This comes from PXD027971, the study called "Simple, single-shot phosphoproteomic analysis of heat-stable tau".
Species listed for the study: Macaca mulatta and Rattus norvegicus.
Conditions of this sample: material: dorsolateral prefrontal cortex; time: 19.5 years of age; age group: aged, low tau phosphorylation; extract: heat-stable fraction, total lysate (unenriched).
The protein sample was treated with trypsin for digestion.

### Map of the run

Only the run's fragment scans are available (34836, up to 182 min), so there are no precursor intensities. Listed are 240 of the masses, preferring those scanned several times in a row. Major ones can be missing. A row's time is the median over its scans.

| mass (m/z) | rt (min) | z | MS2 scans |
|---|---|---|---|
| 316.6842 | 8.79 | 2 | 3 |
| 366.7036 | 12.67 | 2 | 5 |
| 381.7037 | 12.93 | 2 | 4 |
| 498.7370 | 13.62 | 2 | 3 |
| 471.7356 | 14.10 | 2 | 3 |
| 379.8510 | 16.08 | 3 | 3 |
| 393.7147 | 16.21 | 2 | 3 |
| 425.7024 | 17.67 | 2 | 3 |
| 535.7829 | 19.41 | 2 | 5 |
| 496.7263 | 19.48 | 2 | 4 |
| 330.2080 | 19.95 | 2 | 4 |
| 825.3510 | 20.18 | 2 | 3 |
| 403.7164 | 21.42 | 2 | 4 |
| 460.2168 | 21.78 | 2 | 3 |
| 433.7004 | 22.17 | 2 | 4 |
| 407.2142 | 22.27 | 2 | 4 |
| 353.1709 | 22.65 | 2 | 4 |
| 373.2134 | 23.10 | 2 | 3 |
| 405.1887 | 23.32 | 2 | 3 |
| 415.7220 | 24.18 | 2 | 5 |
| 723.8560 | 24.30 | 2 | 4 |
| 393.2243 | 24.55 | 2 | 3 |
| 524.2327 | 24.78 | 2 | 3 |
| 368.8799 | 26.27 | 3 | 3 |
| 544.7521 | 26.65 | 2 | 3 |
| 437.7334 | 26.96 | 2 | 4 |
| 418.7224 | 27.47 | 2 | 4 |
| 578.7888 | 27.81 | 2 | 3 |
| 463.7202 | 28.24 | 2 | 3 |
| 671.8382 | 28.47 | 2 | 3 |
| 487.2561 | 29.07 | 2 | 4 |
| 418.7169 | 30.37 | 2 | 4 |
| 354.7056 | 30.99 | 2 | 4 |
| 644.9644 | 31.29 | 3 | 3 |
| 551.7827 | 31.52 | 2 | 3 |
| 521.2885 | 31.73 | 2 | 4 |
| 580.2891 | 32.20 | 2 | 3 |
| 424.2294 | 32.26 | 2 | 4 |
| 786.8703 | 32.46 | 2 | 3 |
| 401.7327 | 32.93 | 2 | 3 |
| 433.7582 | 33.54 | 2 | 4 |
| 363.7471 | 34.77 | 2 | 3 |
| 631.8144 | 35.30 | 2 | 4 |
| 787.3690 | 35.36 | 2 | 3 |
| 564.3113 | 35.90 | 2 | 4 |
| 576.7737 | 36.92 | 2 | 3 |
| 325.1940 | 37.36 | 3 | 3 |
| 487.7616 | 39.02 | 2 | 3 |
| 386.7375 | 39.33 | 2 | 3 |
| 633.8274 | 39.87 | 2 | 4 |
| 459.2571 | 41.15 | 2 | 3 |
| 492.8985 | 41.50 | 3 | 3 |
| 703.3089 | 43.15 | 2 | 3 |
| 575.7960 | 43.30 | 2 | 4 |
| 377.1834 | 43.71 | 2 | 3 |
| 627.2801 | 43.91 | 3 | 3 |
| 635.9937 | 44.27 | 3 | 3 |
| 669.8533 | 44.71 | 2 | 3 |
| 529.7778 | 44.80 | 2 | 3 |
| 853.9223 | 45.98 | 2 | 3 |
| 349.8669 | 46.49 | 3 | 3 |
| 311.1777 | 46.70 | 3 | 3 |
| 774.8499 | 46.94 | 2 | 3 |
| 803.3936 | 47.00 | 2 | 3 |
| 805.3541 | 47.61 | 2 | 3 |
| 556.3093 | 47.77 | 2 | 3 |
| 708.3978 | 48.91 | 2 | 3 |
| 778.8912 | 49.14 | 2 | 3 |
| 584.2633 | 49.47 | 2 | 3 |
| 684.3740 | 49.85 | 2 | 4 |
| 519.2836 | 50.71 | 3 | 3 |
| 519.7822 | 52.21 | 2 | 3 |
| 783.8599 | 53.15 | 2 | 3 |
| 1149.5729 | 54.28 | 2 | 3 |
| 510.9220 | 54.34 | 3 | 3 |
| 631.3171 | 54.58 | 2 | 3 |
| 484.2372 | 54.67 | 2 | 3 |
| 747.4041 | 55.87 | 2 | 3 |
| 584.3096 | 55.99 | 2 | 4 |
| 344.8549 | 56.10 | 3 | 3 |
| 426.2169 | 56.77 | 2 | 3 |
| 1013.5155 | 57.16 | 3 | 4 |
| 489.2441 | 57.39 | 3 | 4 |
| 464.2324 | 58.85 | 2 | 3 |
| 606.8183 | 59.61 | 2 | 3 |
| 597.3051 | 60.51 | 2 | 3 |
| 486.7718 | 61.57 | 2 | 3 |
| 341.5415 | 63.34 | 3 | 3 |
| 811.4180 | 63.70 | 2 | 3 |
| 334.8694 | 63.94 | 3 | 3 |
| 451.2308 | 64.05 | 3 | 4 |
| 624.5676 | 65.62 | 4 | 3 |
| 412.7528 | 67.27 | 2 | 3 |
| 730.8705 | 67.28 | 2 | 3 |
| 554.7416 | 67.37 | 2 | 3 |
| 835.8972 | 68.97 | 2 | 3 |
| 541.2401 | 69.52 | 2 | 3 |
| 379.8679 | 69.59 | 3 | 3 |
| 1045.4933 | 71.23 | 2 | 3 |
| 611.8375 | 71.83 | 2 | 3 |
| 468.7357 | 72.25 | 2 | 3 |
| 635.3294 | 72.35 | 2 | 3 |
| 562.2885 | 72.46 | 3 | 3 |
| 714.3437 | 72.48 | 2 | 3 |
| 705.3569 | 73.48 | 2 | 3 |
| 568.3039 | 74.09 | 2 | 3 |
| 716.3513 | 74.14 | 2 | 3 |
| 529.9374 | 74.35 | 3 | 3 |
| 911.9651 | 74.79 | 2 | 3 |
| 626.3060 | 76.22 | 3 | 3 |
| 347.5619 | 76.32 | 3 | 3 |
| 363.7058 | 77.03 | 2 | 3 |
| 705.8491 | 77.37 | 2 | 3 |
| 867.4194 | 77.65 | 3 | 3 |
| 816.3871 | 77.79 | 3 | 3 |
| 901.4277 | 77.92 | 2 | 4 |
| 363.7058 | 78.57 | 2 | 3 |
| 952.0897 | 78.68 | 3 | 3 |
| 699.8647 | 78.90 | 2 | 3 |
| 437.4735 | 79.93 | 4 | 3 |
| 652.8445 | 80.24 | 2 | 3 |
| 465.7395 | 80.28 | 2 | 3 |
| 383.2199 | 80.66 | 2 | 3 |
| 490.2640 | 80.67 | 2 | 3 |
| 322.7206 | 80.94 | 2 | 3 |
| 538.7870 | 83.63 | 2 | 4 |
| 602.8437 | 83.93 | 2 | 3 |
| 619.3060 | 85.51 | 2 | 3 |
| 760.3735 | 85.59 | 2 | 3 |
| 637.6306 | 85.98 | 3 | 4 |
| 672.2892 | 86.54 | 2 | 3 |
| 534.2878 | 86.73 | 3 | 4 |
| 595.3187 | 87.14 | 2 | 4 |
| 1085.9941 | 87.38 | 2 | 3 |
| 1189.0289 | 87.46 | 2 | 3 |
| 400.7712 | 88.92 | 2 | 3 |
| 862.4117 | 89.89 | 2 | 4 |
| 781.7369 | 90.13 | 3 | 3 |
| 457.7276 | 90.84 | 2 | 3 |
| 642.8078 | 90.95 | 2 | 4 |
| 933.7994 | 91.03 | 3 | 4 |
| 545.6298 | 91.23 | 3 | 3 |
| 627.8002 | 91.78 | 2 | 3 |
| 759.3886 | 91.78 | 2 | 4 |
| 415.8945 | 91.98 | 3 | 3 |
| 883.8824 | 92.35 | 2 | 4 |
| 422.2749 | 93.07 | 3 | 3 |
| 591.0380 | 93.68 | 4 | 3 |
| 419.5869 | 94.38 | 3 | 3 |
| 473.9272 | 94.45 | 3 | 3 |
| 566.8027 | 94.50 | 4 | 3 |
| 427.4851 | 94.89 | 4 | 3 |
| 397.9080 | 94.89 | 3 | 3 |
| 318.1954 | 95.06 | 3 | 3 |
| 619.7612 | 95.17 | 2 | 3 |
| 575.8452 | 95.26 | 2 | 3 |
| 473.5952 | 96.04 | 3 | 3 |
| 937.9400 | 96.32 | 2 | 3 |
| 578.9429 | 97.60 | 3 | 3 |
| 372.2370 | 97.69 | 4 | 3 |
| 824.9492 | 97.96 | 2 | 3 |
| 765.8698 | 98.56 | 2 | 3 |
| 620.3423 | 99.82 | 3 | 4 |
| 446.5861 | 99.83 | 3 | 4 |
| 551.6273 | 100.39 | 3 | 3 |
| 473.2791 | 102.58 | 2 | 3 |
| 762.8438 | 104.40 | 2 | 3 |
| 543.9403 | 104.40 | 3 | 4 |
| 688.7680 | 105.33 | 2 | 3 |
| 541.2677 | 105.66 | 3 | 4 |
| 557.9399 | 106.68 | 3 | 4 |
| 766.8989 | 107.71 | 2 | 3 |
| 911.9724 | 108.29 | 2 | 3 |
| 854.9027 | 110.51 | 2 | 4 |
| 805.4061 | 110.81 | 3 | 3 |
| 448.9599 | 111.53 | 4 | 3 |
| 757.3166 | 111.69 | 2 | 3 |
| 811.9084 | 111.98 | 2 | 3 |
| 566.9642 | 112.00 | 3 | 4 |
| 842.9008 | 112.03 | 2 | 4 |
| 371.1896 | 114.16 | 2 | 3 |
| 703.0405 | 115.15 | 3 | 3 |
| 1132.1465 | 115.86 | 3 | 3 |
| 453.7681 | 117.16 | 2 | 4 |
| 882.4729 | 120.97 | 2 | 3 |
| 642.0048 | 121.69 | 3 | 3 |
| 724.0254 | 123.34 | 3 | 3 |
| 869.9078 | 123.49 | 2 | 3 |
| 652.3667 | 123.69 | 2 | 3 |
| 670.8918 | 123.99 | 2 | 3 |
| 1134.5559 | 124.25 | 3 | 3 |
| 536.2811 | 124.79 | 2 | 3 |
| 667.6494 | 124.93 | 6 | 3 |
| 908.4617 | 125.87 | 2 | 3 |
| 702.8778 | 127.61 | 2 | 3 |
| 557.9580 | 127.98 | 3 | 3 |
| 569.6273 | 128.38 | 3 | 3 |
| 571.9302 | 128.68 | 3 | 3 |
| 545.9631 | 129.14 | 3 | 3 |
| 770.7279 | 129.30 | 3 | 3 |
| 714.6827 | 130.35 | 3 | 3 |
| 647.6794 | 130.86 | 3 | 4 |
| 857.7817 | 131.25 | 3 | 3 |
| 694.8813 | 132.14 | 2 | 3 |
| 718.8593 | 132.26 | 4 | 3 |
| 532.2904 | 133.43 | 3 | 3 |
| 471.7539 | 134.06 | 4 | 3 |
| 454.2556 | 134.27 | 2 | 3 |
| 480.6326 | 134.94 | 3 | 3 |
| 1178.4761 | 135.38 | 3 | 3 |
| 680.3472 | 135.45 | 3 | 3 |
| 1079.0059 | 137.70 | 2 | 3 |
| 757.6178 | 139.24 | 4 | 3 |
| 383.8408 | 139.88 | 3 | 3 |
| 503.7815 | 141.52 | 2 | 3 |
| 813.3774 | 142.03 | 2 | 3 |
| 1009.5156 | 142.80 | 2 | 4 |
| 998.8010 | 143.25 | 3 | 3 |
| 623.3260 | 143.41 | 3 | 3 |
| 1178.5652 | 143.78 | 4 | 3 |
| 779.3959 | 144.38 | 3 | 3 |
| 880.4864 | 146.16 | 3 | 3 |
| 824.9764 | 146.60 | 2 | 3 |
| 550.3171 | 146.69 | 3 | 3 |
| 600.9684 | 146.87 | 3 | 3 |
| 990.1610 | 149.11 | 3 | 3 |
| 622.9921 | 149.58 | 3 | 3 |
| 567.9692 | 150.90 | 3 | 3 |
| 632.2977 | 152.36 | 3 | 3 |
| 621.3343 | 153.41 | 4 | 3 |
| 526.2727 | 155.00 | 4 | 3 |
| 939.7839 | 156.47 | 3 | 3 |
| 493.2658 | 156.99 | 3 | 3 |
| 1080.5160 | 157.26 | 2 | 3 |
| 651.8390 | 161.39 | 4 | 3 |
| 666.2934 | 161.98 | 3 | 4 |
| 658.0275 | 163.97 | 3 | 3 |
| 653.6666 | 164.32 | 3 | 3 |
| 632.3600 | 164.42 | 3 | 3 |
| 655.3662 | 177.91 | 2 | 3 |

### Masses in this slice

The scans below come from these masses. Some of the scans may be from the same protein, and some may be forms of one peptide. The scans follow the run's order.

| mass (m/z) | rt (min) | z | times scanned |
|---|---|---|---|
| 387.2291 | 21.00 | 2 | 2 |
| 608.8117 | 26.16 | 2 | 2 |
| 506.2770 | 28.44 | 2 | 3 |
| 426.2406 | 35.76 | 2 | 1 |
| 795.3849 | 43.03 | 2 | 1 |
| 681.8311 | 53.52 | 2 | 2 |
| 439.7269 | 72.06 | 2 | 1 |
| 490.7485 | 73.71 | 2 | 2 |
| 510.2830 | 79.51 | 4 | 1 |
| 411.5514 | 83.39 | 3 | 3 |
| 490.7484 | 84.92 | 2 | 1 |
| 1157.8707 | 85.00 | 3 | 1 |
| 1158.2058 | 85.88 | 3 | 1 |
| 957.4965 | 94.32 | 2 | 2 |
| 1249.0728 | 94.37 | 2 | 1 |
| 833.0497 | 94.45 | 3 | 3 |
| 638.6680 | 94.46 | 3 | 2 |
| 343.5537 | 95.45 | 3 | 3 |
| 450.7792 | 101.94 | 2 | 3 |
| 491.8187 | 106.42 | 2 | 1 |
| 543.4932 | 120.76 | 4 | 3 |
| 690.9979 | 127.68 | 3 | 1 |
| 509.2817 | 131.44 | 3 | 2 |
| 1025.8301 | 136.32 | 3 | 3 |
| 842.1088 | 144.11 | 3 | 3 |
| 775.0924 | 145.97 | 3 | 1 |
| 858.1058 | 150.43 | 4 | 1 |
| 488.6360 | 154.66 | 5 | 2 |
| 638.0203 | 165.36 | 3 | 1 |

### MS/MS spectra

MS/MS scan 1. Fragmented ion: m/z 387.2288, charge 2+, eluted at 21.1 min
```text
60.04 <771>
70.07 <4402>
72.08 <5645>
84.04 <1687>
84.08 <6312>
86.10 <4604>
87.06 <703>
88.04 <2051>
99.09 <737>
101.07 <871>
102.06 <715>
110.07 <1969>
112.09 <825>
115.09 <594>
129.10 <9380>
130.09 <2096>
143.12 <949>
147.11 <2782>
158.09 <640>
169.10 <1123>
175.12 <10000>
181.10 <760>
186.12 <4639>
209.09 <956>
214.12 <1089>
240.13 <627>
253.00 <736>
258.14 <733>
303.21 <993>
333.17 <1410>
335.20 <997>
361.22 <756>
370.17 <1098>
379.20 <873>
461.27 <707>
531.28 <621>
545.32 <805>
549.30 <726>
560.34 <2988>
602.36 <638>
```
Ranked matches:
1. NVVKGEK, probability 85%
Protein: Tropomodulin 2 (TMOD2, A0A1D5QAZ4)
Marked peaks: 147.11 (y1) | 333.17 (y3) | 461.27 (y4) | 560.34 (y5) | 214.12 (b2) | 129.10 (y1-H2O) | 130.09 (y1-NH3) | 258.14 (y2-H2O) | 87.06 (a1) | 186.12 (a2) | 72.08 (V immonium) | 84.04 (E-H2O immonium) | 84.08 (K-NH3 immonium) | 102.06 (E immonium)

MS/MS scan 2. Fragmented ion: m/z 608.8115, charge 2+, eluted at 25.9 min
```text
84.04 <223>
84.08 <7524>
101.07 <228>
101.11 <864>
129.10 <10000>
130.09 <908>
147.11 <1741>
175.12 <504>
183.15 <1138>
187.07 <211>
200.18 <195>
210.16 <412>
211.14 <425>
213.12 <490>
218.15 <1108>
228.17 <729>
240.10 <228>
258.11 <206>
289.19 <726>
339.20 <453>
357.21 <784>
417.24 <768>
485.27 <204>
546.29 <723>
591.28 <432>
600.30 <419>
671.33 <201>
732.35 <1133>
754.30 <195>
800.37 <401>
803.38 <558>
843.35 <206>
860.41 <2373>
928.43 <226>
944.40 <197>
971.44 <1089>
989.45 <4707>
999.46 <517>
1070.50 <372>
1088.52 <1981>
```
Ranked matches:
1. KVEGAGEEQAAK, probability 99%
Protein: Neurofilament light polypeptide (NEFL, F7ED68)
Marked peaks: 147.11 (y1) | 218.15 (y2) | 289.19 (y3) | 417.24 (y4) | 546.29 (y5) | 732.35 (y7) | 803.38 (y8) | 860.41 (y9) | 989.45 (y10) | 1088.52 (y11) | 228.17 (b2) | 357.21 (b3) | 485.27 (b5) | 671.33 (b7) | 800.37 (b8) | 928.43 (b9) | 999.46 (b10) | 1070.50 (b11) | 129.10 (y1-H2O) | 130.09 (y1-NH3) | 971.44 (y10-H2O) | 210.16 (b2-H2O) | 211.14 (b2-NH3) | 339.20 (b3-H2O) | 101.11 (a1) | 200.18 (a2) | 600.30 (prec-NH3²⁺) | 187.07 (internal EG) | 240.10 (internal EQ-H2O) | 258.11 (internal EQ) | 84.04 (E-H2O immonium) | 84.08 (K-NH3 immonium) | 101.07 (Q immonium)

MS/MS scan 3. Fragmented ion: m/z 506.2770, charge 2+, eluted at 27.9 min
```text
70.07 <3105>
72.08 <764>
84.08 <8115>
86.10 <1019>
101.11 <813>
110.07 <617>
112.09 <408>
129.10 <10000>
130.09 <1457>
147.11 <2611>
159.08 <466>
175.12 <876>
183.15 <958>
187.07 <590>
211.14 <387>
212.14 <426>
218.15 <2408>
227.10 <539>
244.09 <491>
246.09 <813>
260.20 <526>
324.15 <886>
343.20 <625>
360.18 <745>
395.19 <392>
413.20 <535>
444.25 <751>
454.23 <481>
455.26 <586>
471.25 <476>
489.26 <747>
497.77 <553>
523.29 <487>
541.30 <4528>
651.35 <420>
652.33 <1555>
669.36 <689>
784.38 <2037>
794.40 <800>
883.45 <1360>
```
Ranked matches:
1. KVDQPPEAK, probability 99%
Protein: Heat shock protein 105 kDa (HSPH1, F6S529)
Marked peaks: 147.11 (y1) | 218.15 (y2) | 444.25 (y4) | 541.30 (y5) | 669.36 (y6) | 784.38 (y7) | 883.45 (y8) | 343.20 (b3) | 471.25 (b4) | 794.40 (b7) | 129.10 (y1-H2O) | 130.09 (y1-NH3) | 523.29 (y5-H2O) | 651.35 (y6-H2O) | 652.33 (y6-NH3) | 211.14 (b2-NH3) | 454.23 (b4-NH3) | 101.11 (a1) | 497.77 (prec-NH3²⁺) | 227.10 (internal PE) | 244.09 (internal DQ) | 324.15 (internal PPE) | 395.19 (internal PPEA) | 70.07 (P immonium) | 72.08 (V immonium) | 84.08 (K-NH3 immonium)

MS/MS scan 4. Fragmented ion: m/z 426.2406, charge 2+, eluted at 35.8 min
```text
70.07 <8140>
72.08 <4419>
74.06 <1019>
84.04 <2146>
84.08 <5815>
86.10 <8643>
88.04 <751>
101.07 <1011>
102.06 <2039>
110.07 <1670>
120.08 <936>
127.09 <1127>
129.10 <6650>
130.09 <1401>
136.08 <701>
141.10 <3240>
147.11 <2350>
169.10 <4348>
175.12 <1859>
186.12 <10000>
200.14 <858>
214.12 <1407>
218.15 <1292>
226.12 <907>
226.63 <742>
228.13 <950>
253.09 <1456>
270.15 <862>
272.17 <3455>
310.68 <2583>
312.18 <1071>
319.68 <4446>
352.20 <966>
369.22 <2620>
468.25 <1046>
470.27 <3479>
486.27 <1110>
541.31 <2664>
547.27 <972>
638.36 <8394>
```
Ranked matches:
1. NVPATPPR, probability 99%
Protein: SH3-containing GRB2-like protein 3-interacting protein 1 (SGIP1, F7HM60)
Marked peaks: 175.12 (y1) | 272.17 (y2) | 369.22 (y3) | 470.27 (y4) | 541.31 (y5) | 638.36 (y6) | 319.68 (y6²⁺) | 214.12 (b2) | 352.20 (y3-NH3) | 226.63 (y4-H2O²⁺) | 310.68 (y6-H2O²⁺) | 186.12 (a2) | 141.10 (internal PA-CO) | 169.10 (internal PA) | 270.15 (internal PAT) | 70.07 (P immonium) | 72.08 (V immonium) | 74.06 (T immonium)

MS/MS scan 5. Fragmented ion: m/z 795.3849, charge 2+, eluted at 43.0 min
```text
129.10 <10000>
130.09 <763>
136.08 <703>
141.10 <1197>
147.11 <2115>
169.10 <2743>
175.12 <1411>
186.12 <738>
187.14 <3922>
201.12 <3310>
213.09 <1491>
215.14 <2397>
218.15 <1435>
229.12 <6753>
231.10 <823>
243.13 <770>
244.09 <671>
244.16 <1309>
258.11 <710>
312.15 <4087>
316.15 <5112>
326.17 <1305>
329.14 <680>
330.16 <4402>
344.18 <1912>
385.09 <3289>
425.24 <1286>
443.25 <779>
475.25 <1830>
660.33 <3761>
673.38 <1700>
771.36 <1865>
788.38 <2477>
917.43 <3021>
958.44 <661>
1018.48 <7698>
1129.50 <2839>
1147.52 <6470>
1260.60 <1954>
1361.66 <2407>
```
Ranked matches:
1. VETLETEQGQQEAK, probability 99%
Protein: Nuclear mitotic apparatus protein 1 (NUMA1, A0A5F7ZZM6)
Marked peaks: 147.11 (y1) | 218.15 (y2) | 475.25 (y4) | 660.33 (y6) | 788.38 (y7) | 917.43 (y8) | 1018.48 (y9) | 1147.52 (y10) | 1260.60 (y11) | 1361.66 (y12) | 229.12 (b2) | 330.16 (b3) | 443.25 (b4) | 129.10 (y1-H2O) | 130.09 (y1-NH3) | 771.36 (y7-NH3) | 1129.50 (y10-H2O) | 312.15 (b3-H2O) | 425.24 (b4-H2O) | 201.12 (a2) | 187.14 (internal TL-CO) | 213.09 (internal ET-H2O) | 215.14 (internal TL) | 231.10 (internal ET) | 243.13 (internal LE) | 258.11 (internal EQ) | 326.17 (internal ETL-H2O) | 329.14 (internal QEA) | 344.18 (internal ETL)

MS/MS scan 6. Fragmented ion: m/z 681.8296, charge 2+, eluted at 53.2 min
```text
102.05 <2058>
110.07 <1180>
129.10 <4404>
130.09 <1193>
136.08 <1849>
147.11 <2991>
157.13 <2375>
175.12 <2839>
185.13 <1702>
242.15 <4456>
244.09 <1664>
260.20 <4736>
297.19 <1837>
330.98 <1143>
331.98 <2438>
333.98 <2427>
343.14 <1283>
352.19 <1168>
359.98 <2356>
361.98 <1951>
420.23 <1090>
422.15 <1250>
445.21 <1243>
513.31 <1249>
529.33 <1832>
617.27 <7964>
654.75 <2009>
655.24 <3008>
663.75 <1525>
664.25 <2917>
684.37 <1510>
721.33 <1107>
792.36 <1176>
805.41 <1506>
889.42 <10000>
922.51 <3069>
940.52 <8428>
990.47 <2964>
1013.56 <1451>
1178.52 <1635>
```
Ranked matches:
1. LAGMTPAGEESTAK, probability 99%
Protein: GPRIN family member 3 (GPRIN3, A0A5F7ZUZ2)
Marked peaks: 147.11 (y1) | 721.33 (y7) | 792.36 (y8) | 889.42 (y9) | 445.21 (y9²⁺) | 990.47 (y10) | 1178.52 (y12) | 185.13 (b2) | 242.15 (b3) | 129.10 (y1-H2O) | 130.09 (y1-NH3) | 157.13 (a2) | 102.05 (E immonium)

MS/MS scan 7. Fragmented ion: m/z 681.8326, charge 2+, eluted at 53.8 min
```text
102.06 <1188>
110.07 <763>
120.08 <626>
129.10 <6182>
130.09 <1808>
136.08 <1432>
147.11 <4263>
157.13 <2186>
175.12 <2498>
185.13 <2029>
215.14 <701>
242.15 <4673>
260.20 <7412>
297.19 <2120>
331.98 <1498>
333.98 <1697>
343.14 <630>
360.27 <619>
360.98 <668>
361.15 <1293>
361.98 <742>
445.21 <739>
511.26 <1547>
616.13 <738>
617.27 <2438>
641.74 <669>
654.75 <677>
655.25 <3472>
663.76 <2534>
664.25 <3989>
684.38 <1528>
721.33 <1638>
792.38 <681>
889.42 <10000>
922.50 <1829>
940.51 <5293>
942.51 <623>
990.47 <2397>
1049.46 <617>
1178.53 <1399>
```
The same precursor as scan 6. The peaks in common include that scan's b3, y1, y7, y8, y9, y9²⁺, y10 and y12.
Ranked matches:
1. LAGMTPAGEESTAK, probability 99%
Protein: GPRIN family member 3 (GPRIN3, A0A5F7ZUZ2)
Marked peaks: 147.11 (y1) | 721.33 (y7) | 792.38 (y8) | 889.42 (y9) | 445.21 (y9²⁺) | 990.47 (y10) | 1178.53 (y12) | 185.13 (b2) | 242.15 (b3) | 129.10 (y1-H2O) | 130.09 (y1-NH3) | 157.13 (a2) | 361.15 (internal AGMT) | 102.06 (E immonium)

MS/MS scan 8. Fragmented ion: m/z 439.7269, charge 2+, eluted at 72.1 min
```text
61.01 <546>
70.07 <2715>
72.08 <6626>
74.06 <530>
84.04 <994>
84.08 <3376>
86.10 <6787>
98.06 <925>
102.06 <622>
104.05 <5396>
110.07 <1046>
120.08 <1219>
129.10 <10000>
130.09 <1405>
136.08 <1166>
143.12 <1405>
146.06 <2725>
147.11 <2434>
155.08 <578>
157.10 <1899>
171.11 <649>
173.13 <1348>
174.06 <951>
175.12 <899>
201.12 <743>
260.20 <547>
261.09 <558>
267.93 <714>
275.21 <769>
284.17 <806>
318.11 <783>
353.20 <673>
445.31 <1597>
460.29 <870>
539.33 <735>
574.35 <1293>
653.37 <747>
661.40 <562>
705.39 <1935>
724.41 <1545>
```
Ranked matches:
1. [+42.0106]-MMEGLKK, probability 99%
Protein: SH3-containing GRB2-like protein 3-interacting protein 1 (SGIP1, F7HM60)
Marked peaks: 147.11 (y1) | 275.21 (y2) | 445.31 (y4) | 574.35 (y5) | 705.39 (y6) | 353.20 (y6²⁺) | 174.06 (b1) | 129.10 (y1-H2O) | 130.09 (y1-NH3) | 146.06 (a1) | 318.11 (internal MEG) | 84.04 (E-H2O immonium) | 84.08 (K-NH3 immonium) | 86.10 (L/I immonium) | 102.06 (E immonium) | 104.05 (M immonium)

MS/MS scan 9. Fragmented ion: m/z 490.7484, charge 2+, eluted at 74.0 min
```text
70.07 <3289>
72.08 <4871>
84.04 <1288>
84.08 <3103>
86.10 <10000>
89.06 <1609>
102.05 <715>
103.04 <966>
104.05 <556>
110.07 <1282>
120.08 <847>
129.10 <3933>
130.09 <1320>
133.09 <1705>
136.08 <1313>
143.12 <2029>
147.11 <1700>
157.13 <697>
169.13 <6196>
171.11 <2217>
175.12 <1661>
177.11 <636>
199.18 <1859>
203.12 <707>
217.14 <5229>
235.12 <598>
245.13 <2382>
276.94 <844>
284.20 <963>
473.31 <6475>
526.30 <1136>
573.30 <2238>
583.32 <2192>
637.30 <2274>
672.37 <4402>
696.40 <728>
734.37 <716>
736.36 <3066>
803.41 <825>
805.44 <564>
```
Ranked matches:
1. LMVSM[+15.9949]LDR, probability 90%
Protein: Sorcin (SRI, F7GSM8)
Marked peaks: 175.12 (y1) | 637.30 (y5) | 736.36 (y6) | 245.13 (b2) | 573.30 (y5-CH4SO) | 672.37 (y6-CH4SO) | 803.41 (y7-CH4SO) | 217.14 (a2) | 72.08 (V immonium) | 86.10 (L/I immonium) | 104.05 (M immonium)

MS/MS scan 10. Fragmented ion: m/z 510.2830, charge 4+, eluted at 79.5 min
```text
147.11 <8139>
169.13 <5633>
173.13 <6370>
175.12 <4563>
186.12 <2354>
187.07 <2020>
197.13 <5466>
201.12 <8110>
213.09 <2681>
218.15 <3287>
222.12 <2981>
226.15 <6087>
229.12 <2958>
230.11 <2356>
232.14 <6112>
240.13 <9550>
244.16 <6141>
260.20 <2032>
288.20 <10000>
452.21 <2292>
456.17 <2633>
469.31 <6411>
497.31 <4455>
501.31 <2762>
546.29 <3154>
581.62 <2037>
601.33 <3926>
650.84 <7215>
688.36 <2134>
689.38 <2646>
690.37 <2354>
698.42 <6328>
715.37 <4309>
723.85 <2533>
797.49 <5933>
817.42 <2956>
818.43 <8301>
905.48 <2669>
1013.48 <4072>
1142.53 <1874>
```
Ranked matches:
1. IKELNNTCEPVVTQPKPK, probability 90%
Protein: Heat shock protein 105 kDa (HSPH1, F6S529)
Marked peaks: 147.11 (y1) | 244.16 (y2) | 469.31 (y4) | 698.42 (y6) | 797.49 (y7) | 497.31 (y9²⁺) | 226.15 (y2-H2O)

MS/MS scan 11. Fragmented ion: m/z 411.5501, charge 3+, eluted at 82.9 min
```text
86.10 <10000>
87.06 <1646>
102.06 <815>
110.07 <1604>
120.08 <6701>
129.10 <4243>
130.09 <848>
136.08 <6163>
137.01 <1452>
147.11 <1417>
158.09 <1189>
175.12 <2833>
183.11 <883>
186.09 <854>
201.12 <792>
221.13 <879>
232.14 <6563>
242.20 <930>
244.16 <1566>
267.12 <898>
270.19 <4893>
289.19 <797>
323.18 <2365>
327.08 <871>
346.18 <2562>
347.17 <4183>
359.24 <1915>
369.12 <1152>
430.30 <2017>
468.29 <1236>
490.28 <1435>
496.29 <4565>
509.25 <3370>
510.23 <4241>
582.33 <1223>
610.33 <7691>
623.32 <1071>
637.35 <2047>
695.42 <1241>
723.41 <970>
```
Ranked matches:
1. RLPENLYN[+0.9840]GR, probability 99%
Protein: Cytochrome b-c1 complex subunit 7 (EGK_19143, G7MZT3)
Marked peaks: 175.12 (y1) | 232.14 (y2) | 347.17 (y3) | 510.23 (y4) | 623.32 (y5) | 270.19 (b2) | 496.29 (b4) | 610.33 (b5) | 723.41 (b6) | 158.09 (y1-NH3) | 242.20 (a2) | 468.29 (a4) | 582.33 (a5) | 695.42 (a6) | 86.10 (L/I immonium) | 87.06 (N immonium) | 102.06 (E immonium) | 136.08 (Y immonium)

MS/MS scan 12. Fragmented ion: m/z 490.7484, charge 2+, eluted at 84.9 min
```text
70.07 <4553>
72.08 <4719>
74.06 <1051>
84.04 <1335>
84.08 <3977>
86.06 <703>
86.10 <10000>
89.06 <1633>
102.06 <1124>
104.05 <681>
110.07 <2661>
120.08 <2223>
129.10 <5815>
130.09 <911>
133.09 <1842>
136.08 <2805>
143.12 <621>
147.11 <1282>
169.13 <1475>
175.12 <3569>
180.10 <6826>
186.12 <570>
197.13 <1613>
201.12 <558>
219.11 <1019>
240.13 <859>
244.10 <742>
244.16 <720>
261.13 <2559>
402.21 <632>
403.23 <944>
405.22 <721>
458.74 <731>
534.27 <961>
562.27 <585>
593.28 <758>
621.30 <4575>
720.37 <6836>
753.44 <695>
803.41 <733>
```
Ranked matches:
1. LM[+15.9949]VSMLDR, probability 99%
Protein: Sorcin (SRI, F7GSM8)
Marked peaks: 175.12 (y1) | 403.23 (y3) | 534.27 (y4) | 621.30 (y5) | 720.37 (y6) | 261.13 (b2) | 803.41 (y7-CH4SO) | 197.13 (b2-CH4SO) | 72.08 (V immonium) | 86.10 (L/I immonium) | 104.05 (M immonium)

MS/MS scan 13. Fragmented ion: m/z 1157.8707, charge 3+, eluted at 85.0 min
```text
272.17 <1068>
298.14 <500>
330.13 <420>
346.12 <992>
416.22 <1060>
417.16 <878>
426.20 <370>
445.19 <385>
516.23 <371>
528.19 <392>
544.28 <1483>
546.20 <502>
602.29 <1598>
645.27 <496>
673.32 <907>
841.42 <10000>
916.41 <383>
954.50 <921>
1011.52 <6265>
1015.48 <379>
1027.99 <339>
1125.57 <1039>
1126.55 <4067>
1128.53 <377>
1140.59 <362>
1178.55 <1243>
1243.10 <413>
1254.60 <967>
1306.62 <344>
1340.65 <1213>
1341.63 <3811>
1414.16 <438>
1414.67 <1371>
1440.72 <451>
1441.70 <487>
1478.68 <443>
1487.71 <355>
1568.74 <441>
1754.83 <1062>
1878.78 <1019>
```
Ranked matches:
1. VSEEAESQQQWDTAKGEQVSQN[+0.9840]GLPAEQGSPR, probability 98%
Protein: Spectrin beta chain (SPTBN1, I0FIZ4)
Marked peaks: 272.17 (y2) | 416.22 (y4) | 544.28 (y5) | 673.32 (y6) | 841.42 (y8) | 954.50 (y9) | 1011.52 (y10) | 1126.55 (y11) | 1254.60 (y12) | 1341.63 (y13) | 1440.72 (y14) | 1568.74 (y15) | 1754.83 (y17) | 1027.99 (y20²⁺) | 1178.55 (y22²⁺) | 1306.62 (y24²⁺) | 1414.16 (y26²⁺) | 1478.68 (y27²⁺) | 445.19 (b4) | 516.23 (b5) | 645.27 (b6) | 298.14 (b3-H2O) | 330.13 (internal EEA) | 346.12 (internal SEE) | 417.16 (internal SEEA) | 426.20 (internal PAEQ) | 1414.67 (y26²⁺ isotope)

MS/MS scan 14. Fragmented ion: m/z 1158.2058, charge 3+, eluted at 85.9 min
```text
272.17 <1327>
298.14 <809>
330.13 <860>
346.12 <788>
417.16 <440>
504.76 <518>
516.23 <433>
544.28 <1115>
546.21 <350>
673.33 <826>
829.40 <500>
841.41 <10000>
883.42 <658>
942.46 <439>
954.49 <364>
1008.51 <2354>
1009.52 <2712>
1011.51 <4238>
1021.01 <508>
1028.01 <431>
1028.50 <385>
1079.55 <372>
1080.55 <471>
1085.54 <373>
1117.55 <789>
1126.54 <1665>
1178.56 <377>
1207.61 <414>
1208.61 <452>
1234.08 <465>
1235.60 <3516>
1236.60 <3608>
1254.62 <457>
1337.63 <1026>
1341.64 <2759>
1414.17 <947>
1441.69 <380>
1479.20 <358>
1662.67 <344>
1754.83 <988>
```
Ranked matches:
1. VSEEAESQQQWDTAKGEQVSQN[+0.9840]GLPAEQGSPR at M+1, probability 90%
Protein: Spectrin beta chain (SPTBN1, I0FIZ4)
Marked peaks: 272.17 (y2) | 544.28 (y5) | 673.33 (y6) | 841.41 (y8) | 954.49 (y9) | 1011.51 (y10) | 1126.54 (y11) | 1254.62 (y12) | 1341.64 (y13) | 1754.83 (y17) | 1028.01 (y20²⁺) | 1178.56 (y22²⁺) | 1414.17 (y26²⁺) | 516.23 (b5) | 1236.60 (y12-H2O) | 1234.08 (y23-NH3²⁺) | 298.14 (b3-H2O) | 330.13 (internal EEA) | 346.12 (internal SEE) | 417.16 (internal SEEA)

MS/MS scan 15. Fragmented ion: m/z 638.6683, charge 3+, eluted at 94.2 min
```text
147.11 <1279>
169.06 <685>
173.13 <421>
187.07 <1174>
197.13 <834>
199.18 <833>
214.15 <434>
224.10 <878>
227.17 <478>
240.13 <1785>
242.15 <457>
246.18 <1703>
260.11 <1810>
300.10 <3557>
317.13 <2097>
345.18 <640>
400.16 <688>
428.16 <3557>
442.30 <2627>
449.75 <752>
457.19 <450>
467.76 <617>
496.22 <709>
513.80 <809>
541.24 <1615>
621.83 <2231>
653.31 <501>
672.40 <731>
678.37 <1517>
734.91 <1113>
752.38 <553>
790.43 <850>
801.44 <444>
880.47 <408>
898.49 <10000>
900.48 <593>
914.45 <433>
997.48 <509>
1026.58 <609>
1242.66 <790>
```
Ranked matches:
1. EGMQLISEKPETEPVVK, probability 99%
Protein: Spectrin beta chain (SPTBN1, I0FIZ4)
Marked peaks: 147.11 (y1) | 246.18 (y2) | 173.13 (y3²⁺) | 442.30 (y4) | 672.40 (y6) | 801.44 (y7) | 898.49 (y8) | 449.75 (y8²⁺) | 1026.58 (y9) | 513.80 (y9²⁺) | 1242.66 (y11) | 621.83 (y11²⁺) | 678.37 (y12²⁺) | 734.91 (y13²⁺) | 187.07 (b2) | 880.47 (y8-H2O) | 790.43 (y14-NH3²⁺) | 169.06 (b2-H2O) | 300.10 (b3-H2O) | 428.16 (b4-H2O) | 541.24 (b5-H2O) | 197.13 (internal PV) | 199.18 (internal LI-CO) | 214.15 (internal QL-CO) | 227.17 (internal LI) | 242.15 (internal QL) | 260.11 (internal MQ) | 317.13 (internal GMQ) | 345.18 (internal SEK) | 457.19 (internal PETE) | 653.31 (internal PETEPV)

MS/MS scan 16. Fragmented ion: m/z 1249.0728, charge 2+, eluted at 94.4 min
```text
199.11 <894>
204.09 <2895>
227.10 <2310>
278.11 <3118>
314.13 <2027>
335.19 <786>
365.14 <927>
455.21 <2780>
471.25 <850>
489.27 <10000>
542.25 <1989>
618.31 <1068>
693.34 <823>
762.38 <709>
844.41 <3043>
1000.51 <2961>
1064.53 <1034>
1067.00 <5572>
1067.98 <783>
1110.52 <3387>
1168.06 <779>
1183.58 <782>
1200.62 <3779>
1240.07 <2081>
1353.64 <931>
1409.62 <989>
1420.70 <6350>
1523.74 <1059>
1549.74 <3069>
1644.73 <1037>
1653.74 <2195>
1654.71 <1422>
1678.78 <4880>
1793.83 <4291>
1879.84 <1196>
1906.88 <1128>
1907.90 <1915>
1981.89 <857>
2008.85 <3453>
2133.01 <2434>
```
Ranked matches:
1. YNSPELDEEGYSIRPEEPGSTK, probability 99%
Protein: SH3-containing GRB2-like protein 3-interacting protein 1 (SGIP1, F7HM60)
Marked peaks: 335.19 (y3) | 489.27 (y5) | 618.31 (y6) | 844.41 (y8) | 1000.51 (y9) | 1200.62 (y11) | 1420.70 (y13) | 1549.74 (y14) | 1678.78 (y15) | 1793.83 (y16) | 1906.88 (y17) | 2133.01 (y19) | 1067.00 (y19²⁺) | 1110.52 (y20²⁺) | 278.11 (b2) | 365.14 (b3) | 1653.74 (b14) | 1879.84 (b16) | 2008.85 (b17) | 471.25 (y5-H2O) | 1183.58 (y11-NH3) | 1240.07 (prec-H2O²⁺) | 199.11 (internal PE-CO) | 227.10 (internal PE) | 314.13 (internal SPE) | 455.21 (internal PELD)

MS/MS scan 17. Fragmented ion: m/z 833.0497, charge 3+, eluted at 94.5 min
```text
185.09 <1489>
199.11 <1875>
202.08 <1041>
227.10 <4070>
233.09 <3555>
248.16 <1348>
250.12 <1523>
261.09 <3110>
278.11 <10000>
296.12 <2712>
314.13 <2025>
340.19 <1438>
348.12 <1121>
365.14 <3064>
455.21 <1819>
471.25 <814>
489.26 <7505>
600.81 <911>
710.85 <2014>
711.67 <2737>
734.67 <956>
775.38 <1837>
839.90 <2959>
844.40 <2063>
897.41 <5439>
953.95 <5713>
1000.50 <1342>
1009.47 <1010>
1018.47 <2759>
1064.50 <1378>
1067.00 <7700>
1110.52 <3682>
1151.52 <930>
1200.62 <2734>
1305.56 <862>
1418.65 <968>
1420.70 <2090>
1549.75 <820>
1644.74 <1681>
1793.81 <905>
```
Same neutral mass as scan 16, in a different charge state and at about the same time. Shared peaks include scan 16's y8, y9, y11, y13, y14, y16, y19²⁺ and y20²⁺.
Ranked matches:
1. YNSPELDEEGYSIRPEEPGSTK, probability 99%
Protein: SH3-containing GRB2-like protein 3-interacting protein 1 (SGIP1, F7HM60)
Marked peaks: 248.16 (y2) | 489.26 (y5) | 844.40 (y8) | 1000.50 (y9) | 1200.62 (y11) | 600.81 (y11²⁺) | 1420.70 (y13) | 710.85 (y13²⁺) | 1549.75 (y14) | 775.38 (y14²⁺) | 839.90 (y15²⁺) | 1793.81 (y16) | 897.41 (y16²⁺) | 953.95 (y17²⁺) | 1018.47 (y18²⁺) | 1067.00 (y19²⁺) | 711.67 (y19³⁺) | 1110.52 (y20²⁺) | 278.11 (b2) | 365.14 (b3) | 471.25 (y5-H2O) | 1009.47 (y18-H2O²⁺) | 261.09 (b2-NH3) | 348.12 (b3-NH3) | 250.12 (a2) | 185.09 (internal SP) | 199.11 (internal PE-CO) | 202.08 (internal NS) | 227.10 (internal PE) | 296.12 (internal SPE-H2O) | 314.13 (internal SPE) | 340.19 (internal PEL) | 455.21 (internal PELD)

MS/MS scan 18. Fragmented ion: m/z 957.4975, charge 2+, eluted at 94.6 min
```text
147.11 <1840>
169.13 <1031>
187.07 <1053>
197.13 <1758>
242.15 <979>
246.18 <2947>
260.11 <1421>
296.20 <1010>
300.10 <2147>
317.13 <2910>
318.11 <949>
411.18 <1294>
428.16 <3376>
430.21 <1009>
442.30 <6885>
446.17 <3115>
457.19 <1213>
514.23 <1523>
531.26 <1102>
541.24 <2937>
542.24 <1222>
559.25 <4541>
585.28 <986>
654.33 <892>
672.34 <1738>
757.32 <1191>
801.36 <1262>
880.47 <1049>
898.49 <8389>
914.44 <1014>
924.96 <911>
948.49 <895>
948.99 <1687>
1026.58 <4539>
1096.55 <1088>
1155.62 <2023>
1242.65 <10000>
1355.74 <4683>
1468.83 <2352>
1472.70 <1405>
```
Same neutral mass as scan 15, in a different charge state and at about the same time. Shared peaks include scan 15's b2, y1, y2, y4, y8, y9 and y11.
Ranked matches:
1. EGMQLISEKPETEPVVK, probability 99%
Protein: Spectrin beta chain (SPTBN1, I0FIZ4)
Marked peaks: 147.11 (y1) | 246.18 (y2) | 442.30 (y4) | 898.49 (y8) | 1026.58 (y9) | 1155.62 (y10) | 1242.65 (y11) | 1355.74 (y12) | 1468.83 (y13) | 187.07 (b2) | 318.11 (b3) | 446.17 (b4) | 559.25 (b5) | 672.34 (b6) | 1472.70 (b13) | 880.47 (y8-H2O) | 300.10 (b3-H2O) | 428.16 (b4-H2O) | 541.24 (b5-H2O) | 654.33 (b6-H2O) | 531.26 (a5) | 948.49 (prec-H2O²⁺) | 948.99 (prec-NH3²⁺) | 169.13 (internal PV-CO) | 197.13 (internal PV) | 242.15 (internal QL) | 260.11 (internal MQ) | 296.20 (internal PVV) | 317.13 (internal GMQ) | 430.21 (internal GMQL) | 457.19 (internal PETE)

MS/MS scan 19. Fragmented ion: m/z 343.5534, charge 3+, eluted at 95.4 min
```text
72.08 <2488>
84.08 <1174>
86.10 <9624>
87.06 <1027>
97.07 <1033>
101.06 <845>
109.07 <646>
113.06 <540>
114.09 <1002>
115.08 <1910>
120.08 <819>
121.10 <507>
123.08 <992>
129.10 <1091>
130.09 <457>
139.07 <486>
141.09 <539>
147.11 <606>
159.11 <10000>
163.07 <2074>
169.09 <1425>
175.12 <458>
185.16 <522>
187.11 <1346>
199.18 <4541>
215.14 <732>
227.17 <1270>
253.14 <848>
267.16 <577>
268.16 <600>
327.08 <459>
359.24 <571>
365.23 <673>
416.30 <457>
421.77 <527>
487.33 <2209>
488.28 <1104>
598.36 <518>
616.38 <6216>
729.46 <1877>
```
Ranked matches:
1. SVLLEAIRK, probability 99%
Protein: Wiskott-Aldrich syndrome protein family member (WASF1, G7MQW9)
Marked peaks: 147.11 (y1) | 416.30 (y3) | 487.33 (y4) | 616.38 (y5) | 729.46 (y6) | 365.23 (y6²⁺) | 421.77 (y7²⁺) | 187.11 (b2) | 129.10 (y1-H2O) | 130.09 (y1-NH3) | 598.36 (y5-H2O) | 159.11 (a2) | 199.18 (internal LL-CO) | 227.17 (internal LL) | 72.08 (V immonium) | 84.08 (K-NH3 immonium) | 86.10 (L/I immonium)

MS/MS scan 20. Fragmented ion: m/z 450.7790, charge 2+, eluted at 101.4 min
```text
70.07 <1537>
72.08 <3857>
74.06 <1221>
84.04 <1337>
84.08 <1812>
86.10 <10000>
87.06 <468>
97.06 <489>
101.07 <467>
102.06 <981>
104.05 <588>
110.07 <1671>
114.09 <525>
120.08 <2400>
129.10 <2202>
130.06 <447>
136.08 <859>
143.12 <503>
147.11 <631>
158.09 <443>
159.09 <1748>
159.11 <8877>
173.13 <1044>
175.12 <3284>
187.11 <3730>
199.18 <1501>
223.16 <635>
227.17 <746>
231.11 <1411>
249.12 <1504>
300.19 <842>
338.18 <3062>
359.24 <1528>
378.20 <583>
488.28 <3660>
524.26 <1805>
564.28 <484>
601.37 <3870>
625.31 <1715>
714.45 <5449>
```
Compared with scan 19, this peptide measures about 128.09 Da lighter. The peaks in common include that scan's b2. Shifted by that mass: scan 19's y4 to 359.24 (y3 here), y5 to 488.28 (y4 here), y6 to 601.37 (y5 here).
Ranked matches:
1. SVLLEAIR, probability 99%
Protein: Wiskott-Aldrich syndrome protein family member (WASF1, G7MQW9)
Marked peaks: 175.12 (y1) | 359.24 (y3) | 488.28 (y4) | 601.37 (y5) | 714.45 (y6) | 187.11 (b2) | 300.19 (b3) | 158.09 (y1-NH3) | 159.11 (a2) | 199.18 (internal LL-CO) | 227.17 (internal LL) | 72.08 (V immonium) | 84.04 (E-H2O immonium) | 86.10 (L/I immonium) | 102.06 (E immonium)

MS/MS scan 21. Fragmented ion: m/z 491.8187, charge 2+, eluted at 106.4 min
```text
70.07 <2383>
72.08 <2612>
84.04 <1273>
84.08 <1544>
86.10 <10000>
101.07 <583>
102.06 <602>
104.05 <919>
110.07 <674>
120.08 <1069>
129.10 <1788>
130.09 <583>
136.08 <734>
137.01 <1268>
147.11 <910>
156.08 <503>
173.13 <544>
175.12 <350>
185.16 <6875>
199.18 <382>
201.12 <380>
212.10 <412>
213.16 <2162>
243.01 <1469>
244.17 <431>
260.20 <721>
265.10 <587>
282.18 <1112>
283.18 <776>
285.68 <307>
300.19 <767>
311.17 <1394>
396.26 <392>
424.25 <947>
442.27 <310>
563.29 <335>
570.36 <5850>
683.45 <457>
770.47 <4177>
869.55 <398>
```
Ranked matches:
1. LVSLPGGVLK, probability 99%
Protein: GPRIN family member 3 (GPRIN3, A0A5F7ZUZ2)
Marked peaks: 147.11 (y1) | 260.20 (y2) | 570.36 (y6) | 285.68 (y6²⁺) | 683.45 (y7) | 770.47 (y8) | 869.55 (y9) | 213.16 (b2) | 300.19 (b3) | 129.10 (y1-H2O) | 130.09 (y1-NH3) | 282.18 (b3-H2O) | 185.16 (a2) | 173.13 (internal SL-CO) | 201.12 (internal SL) | 212.10 (internal PGG) | 311.17 (internal PGGV) | 424.25 (internal PGGVL) | 70.07 (P immonium) | 72.08 (V immonium) | 84.08 (K-NH3 immonium) | 86.10 (L/I immonium)

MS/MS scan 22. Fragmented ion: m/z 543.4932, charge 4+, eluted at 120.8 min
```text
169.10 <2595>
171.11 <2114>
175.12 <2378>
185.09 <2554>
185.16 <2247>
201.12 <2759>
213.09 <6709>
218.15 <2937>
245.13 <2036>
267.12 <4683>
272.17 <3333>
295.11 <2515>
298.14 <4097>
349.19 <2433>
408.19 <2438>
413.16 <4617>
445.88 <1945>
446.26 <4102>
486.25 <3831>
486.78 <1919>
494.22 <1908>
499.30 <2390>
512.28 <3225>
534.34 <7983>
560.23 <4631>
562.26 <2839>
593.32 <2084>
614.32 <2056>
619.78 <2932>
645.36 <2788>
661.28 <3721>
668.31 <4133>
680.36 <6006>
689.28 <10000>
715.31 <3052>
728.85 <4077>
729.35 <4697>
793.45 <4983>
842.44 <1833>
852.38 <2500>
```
Ranked matches:
1. FPAEDEFPDLSAHNN[+0.9840]HMAK, probability 70%
2. FPAEDEFPDLSAHN[+0.9840]NHMAK, probability 30%
Too few site-determining ions to place the modification firmly.
Protein: Creatine kinase B-type (CKB, A0A1D5RHN0)
Marked peaks under the best match: 218.15 (y2) | 349.19 (y3) | 486.25 (y4) | 715.31 (y6) | 852.38 (y7) | 562.26 (y10²⁺) | 619.78 (y11²⁺) | 668.31 (y12²⁺) | 445.88 (y12³⁺) | 245.13 (b2) | 560.23 (b5) | 689.28 (b6) | 201.12 (y2-NH3) | 661.28 (a6) | 298.14 (internal PAE) | 413.16 (internal PAED)

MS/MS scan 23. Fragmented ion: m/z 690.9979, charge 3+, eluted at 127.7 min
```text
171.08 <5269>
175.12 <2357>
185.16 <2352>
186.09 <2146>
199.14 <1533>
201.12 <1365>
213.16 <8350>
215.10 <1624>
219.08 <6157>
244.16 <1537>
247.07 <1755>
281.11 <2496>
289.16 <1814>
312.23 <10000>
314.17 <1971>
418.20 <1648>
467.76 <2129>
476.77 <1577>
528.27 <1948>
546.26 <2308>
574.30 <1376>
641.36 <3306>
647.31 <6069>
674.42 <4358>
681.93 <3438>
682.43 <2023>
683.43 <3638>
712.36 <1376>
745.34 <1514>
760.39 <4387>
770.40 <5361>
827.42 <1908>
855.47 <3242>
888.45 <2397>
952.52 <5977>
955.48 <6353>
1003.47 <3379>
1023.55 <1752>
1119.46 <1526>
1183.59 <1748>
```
Ranked matches: unknown
Some peaks fit a peptide that may have been co-isolated: RIEELEGQLDQLTQENR [z=3] - 175.12 (y1) | 289.16 (y2) | 418.20 (y3) | 546.26 (y4) | 647.31 (y5) | 760.39 (y6) | 770.40 (b6) | 888.45 (y7) | 955.48 (b8) | 1003.47 (y8) | 1183.59 (b10)

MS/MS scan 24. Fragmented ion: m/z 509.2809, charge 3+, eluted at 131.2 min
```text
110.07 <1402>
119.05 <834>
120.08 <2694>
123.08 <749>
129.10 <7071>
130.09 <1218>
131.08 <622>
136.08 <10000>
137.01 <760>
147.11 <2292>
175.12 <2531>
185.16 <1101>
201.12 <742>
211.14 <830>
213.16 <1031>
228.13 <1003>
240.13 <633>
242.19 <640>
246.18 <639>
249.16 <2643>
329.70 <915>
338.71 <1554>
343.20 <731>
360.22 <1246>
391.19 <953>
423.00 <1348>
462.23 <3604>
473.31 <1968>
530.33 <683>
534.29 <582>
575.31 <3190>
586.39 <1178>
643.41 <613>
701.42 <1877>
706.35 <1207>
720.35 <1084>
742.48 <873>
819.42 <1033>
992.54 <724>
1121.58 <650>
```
Ranked matches:
1. YLKEYQDLLNVK, probability 99%
Protein: Neurofilament light polypeptide (NEFL, F7ED68)
Marked peaks: 147.11 (y1) | 246.18 (y2) | 360.22 (y3) | 473.31 (y4) | 586.39 (y5) | 701.42 (y6) | 992.54 (y8) | 1121.58 (y9) | 534.29 (b4) | 129.10 (y1-H2O) | 130.09 (y1-NH3) | 343.20 (y3-NH3) | 249.16 (a2) | 136.08 (Y immonium)

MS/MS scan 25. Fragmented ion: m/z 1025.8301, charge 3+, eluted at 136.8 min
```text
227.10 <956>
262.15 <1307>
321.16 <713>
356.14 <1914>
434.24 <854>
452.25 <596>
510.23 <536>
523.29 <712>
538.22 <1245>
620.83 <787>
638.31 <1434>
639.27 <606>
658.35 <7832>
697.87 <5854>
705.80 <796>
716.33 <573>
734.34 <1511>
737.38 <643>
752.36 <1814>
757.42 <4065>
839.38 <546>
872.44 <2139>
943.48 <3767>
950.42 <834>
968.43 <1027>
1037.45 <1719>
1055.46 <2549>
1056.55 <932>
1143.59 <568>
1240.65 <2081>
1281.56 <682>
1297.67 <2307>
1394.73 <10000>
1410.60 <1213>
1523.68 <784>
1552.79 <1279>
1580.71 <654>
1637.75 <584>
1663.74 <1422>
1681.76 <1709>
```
Ranked matches: none found

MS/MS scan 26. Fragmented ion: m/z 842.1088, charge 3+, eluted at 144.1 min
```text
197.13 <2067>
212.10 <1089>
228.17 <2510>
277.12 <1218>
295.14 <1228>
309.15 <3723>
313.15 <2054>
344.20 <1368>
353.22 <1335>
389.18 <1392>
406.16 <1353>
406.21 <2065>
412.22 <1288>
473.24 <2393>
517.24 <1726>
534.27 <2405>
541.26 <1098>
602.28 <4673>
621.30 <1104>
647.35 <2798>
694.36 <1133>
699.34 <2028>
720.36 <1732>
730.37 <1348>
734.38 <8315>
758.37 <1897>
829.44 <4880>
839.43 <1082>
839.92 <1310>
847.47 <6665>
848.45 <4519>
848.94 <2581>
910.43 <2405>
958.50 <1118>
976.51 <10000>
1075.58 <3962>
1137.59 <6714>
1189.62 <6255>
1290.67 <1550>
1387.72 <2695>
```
Ranked matches:
1. VKPVFEEPPNPTNVEISLQQMK, probability 99%
Protein: Tropomodulin 2 (TMOD2, A0A1D5QAZ4)
Marked peaks: 406.21 (y3) | 534.27 (y4) | 647.35 (y5) | 734.38 (y6) | 847.47 (y7) | 976.51 (y8) | 1075.58 (y9) | 1189.62 (y10) | 1290.67 (y11) | 1387.72 (y12) | 694.36 (y12²⁺) | 228.17 (b2) | 829.44 (b7) | 1137.59 (b10) | 839.43 (b15²⁺) | 389.18 (y3-NH3) | 517.24 (y4-NH3) | 958.50 (y8-H2O) | 839.92 (y15-NH3²⁺) | 197.13 (internal PV) | 212.10 (internal PN) | 277.12 (internal FE) | 295.14 (internal NPT-H2O) | 309.15 (internal PPN) | 313.15 (internal NPT) | 344.20 (internal PVF) | 406.16 (internal FEE) | 412.22 (internal PTNV) | 473.24 (internal PVFE) | 541.26 (internal PTNVE) | 602.28 (internal PVFEE) | 621.30 (internal PPNPTN) | 699.34 (internal PVFEEP)

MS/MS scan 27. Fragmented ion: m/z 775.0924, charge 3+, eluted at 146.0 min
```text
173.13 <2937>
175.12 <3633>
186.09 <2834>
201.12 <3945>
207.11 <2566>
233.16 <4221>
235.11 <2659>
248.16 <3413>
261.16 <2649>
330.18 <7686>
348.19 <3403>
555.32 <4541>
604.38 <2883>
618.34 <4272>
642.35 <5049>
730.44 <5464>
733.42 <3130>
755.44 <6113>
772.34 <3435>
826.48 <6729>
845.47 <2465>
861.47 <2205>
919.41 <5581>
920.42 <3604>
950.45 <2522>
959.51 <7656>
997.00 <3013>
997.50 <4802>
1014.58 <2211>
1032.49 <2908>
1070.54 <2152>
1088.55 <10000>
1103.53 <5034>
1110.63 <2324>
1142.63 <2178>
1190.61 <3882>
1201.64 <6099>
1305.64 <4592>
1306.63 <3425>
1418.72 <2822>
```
Ranked matches:
1. NAATVDELKASIGNIALSPSPVR, probability 90%
Protein: SH3-containing GRB2-like protein 3-interacting protein 1 (SGIP1, F7HM60)
Marked peaks: 175.12 (y1) | 555.32 (y5) | 642.35 (y6) | 755.44 (y7) | 826.48 (y8) | 1110.63 (y11) | 186.09 (b2)

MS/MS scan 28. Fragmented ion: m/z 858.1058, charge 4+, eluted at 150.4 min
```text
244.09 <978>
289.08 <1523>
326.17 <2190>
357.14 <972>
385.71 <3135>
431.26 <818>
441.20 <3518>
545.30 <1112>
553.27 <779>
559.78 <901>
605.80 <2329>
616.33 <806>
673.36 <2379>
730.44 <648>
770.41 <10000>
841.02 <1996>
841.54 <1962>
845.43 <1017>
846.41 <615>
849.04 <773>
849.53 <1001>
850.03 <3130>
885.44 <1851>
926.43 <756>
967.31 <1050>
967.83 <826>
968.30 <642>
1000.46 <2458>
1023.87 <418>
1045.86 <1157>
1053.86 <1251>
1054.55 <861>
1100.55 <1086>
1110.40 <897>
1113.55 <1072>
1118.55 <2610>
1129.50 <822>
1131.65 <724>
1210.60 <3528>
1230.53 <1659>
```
Ranked matches: no confident match

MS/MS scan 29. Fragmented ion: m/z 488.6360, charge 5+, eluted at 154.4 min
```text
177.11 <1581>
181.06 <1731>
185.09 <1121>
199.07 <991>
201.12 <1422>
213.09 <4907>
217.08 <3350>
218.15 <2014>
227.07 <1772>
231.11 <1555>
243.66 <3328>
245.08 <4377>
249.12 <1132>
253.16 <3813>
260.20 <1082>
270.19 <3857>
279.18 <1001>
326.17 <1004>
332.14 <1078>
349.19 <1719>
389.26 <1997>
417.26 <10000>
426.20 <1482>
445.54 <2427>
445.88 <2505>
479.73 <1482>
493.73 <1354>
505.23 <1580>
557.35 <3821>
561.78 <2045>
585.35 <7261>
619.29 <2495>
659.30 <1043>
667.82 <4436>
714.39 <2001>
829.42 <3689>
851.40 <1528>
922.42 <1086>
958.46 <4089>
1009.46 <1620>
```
Ranked matches:
1. LRFPAEDEFPDLSAHNNHMAK, probability 99%
Protein: Creatine kinase B-type (CKB, A0A1D5RHN0)
Marked peaks: 218.15 (y2) | 349.19 (y3) | 851.40 (y7) | 426.20 (y7²⁺) | 1009.46 (y9) | 505.23 (y9²⁺) | 561.78 (y10²⁺) | 619.29 (y11²⁺) | 667.82 (y12²⁺) | 445.54 (y12³⁺) | 270.19 (b2) | 417.26 (b3) | 585.35 (b5) | 714.39 (b6) | 829.42 (b7) | 958.46 (b8) | 659.30 (b11²⁺) | 201.12 (y2-NH3) | 253.16 (b2-NH3) | 389.26 (a3) | 557.35 (a5) | 185.09 (internal PD-CO) | 213.09 (internal PD) | 217.08 (internal ED-CO) | 227.07 (internal ED-H2O) | 245.08 (internal ED) | 326.17 (internal PDL) | 445.88 (y12³⁺ isotope)

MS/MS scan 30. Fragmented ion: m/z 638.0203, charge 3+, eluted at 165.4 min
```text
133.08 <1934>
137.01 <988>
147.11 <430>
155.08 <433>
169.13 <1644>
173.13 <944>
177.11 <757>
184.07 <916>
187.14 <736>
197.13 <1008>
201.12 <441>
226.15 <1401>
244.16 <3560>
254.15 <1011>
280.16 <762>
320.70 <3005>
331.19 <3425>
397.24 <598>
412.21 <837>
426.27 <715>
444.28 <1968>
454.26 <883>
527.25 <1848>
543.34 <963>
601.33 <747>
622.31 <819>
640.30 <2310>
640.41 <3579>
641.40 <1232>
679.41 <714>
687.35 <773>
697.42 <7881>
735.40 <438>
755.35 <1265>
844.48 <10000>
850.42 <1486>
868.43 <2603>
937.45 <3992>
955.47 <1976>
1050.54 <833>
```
Ranked matches:
1. LPSINDLDSIFGPVLSPK, probability 99%
Protein: SH3-containing GRB2-like protein 3-interacting protein 1 (SGIP1, F7HM60)
Marked peaks: 147.11 (y1) | 244.16 (y2) | 331.19 (y3) | 444.28 (y4) | 543.34 (y5) | 320.70 (y6²⁺) | 697.42 (y7) | 844.48 (y8) | 868.43 (b8) | 955.47 (b9) | 226.15 (y2-H2O) | 426.27 (y4-H2O) | 679.41 (y7-H2O) | 280.16 (b3-H2O) | 622.31 (b6-H2O) | 735.40 (b7-H2O) | 850.42 (b8-H2O) | 937.45 (b9-H2O) | 1050.54 (b10-H2O) | 155.08 (internal GP) | 169.13 (internal PV-CO) | 173.13 (internal SI-CO) | 197.13 (internal PV) | 201.12 (internal SI) | 254.15 (internal GPV) | 397.24 (internal PVLS) | 412.21 (internal PSIN)

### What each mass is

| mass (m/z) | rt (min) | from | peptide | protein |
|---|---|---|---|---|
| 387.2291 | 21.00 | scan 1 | NVVKGEK | TMOD2 |
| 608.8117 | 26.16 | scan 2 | KVEGAGEEQAAK | NEFL |
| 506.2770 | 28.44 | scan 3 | KVDQPPEAK | HSPH1 |
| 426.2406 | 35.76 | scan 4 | NVPATPPR | SGIP1 |
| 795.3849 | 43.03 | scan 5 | VETLETEQGQQEAK | NUMA1 |
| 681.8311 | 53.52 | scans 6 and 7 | LAGMTPAGEESTAK | GPRIN3 |
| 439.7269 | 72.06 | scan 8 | [+42.0106]-MMEGLKK | SGIP1 |
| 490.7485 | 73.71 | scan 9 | LMVSM[+15.9949]LDR | SRI |
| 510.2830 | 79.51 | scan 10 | IKELNNTCEPVVTQPKPK | HSPH1 |
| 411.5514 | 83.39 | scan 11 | RLPENLYN[+0.9840]GR | Cytochrome b-c1 complex subunit 7 (G7MZT3) |
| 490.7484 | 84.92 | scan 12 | LM[+15.9949]VSMLDR | SRI |
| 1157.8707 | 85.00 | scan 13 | VSEEAESQQQWDTAKGEQVSQN[+0.9840]GLPAEQGSPR | SPTBN1 |
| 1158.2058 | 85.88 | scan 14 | VSEEAESQQQWDTAKGEQVSQN[+0.9840]GLPAEQGSPR at M+1 | SPTBN1 |
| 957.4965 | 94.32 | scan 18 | EGMQLISEKPETEPVVK | SPTBN1 |
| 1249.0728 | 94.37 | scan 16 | YNSPELDEEGYSIRPEEPGSTK | SGIP1 |
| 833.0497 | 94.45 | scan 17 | YNSPELDEEGYSIRPEEPGSTK | SGIP1 |
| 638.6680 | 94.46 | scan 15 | EGMQLISEKPETEPVVK | SPTBN1 |
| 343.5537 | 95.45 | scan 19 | SVLLEAIRK | WASF1 |
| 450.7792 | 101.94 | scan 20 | SVLLEAIR | WASF1 |
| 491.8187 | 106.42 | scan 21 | LVSLPGGVLK | GPRIN3 |
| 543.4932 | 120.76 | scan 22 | FPAEDEFPDLSAHNN[+0.9840]HMAK (site uncertain) | CKB |
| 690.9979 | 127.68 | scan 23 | unlabelled | - |
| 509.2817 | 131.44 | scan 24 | YLKEYQDLLNVK | NEFL |
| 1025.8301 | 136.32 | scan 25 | unlabelled | - |
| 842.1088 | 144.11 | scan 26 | VKPVFEEPPNPTNVEISLQQMK | TMOD2 |
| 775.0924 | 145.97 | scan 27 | NAATVDELKASIGNIALSPSPVR | SGIP1 |
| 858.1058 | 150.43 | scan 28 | unlabelled | - |
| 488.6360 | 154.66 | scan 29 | LRFPAEDEFPDLSAHNNHMAK | CKB |
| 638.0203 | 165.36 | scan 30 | LPSINDLDSIFGPVLSPK | SGIP1 |

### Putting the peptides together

- Scans 1 and 26: 2 peptides of Tropomodulin 2 (TMOD2, A0A1D5QAZ4). These scans cover residues 165-193 of its 359 residues.
- Scans 2 and 24: 2 peptides of Neurofilament light polypeptide (NEFL, F7ED68). These scans cover residues 368-379 and 529-540 of its 543 residues.
- Scans 3 and 10: 2 peptides of Heat shock protein 105 kDa (HSPH1, F6S529). These scans cover residues 704-712 and 916-933 of its 978 residues.
- Scans 4, 8, 16, 17, 27 and 30: 5 peptides of SH3-containing GRB2-like protein 3-interacting protein 1 (SGIP1, F7HM60). These scans cover residues 1-7, 76-97, 132-154, 255-262 and 285-302 of its 828 residues.
- Scans 6, 7 and 21: 2 peptides of GPRIN family member 3 (GPRIN3, A0A5F7ZUZ2). These scans cover residues 410-419 and 440-453 of its 776 residues.
- Scans 13, 14, 15 and 18: 2 peptides of Spectrin beta chain (SPTBN1, I0FIZ4). These scans cover residues 1336-1352 and 2109-2140 of its 2364 residues.
- Scans 19 and 20: 2 peptides of Wiskott-Aldrich syndrome protein family member (WASF1, G7MQW9). These scans cover residues 499-507 of its 559 residues.
- Scans 22 and 29: 2 peptides of Creatine kinase B-type (CKB, A0A1D5RHN0). These scans cover residues 24-44 of its 393 residues.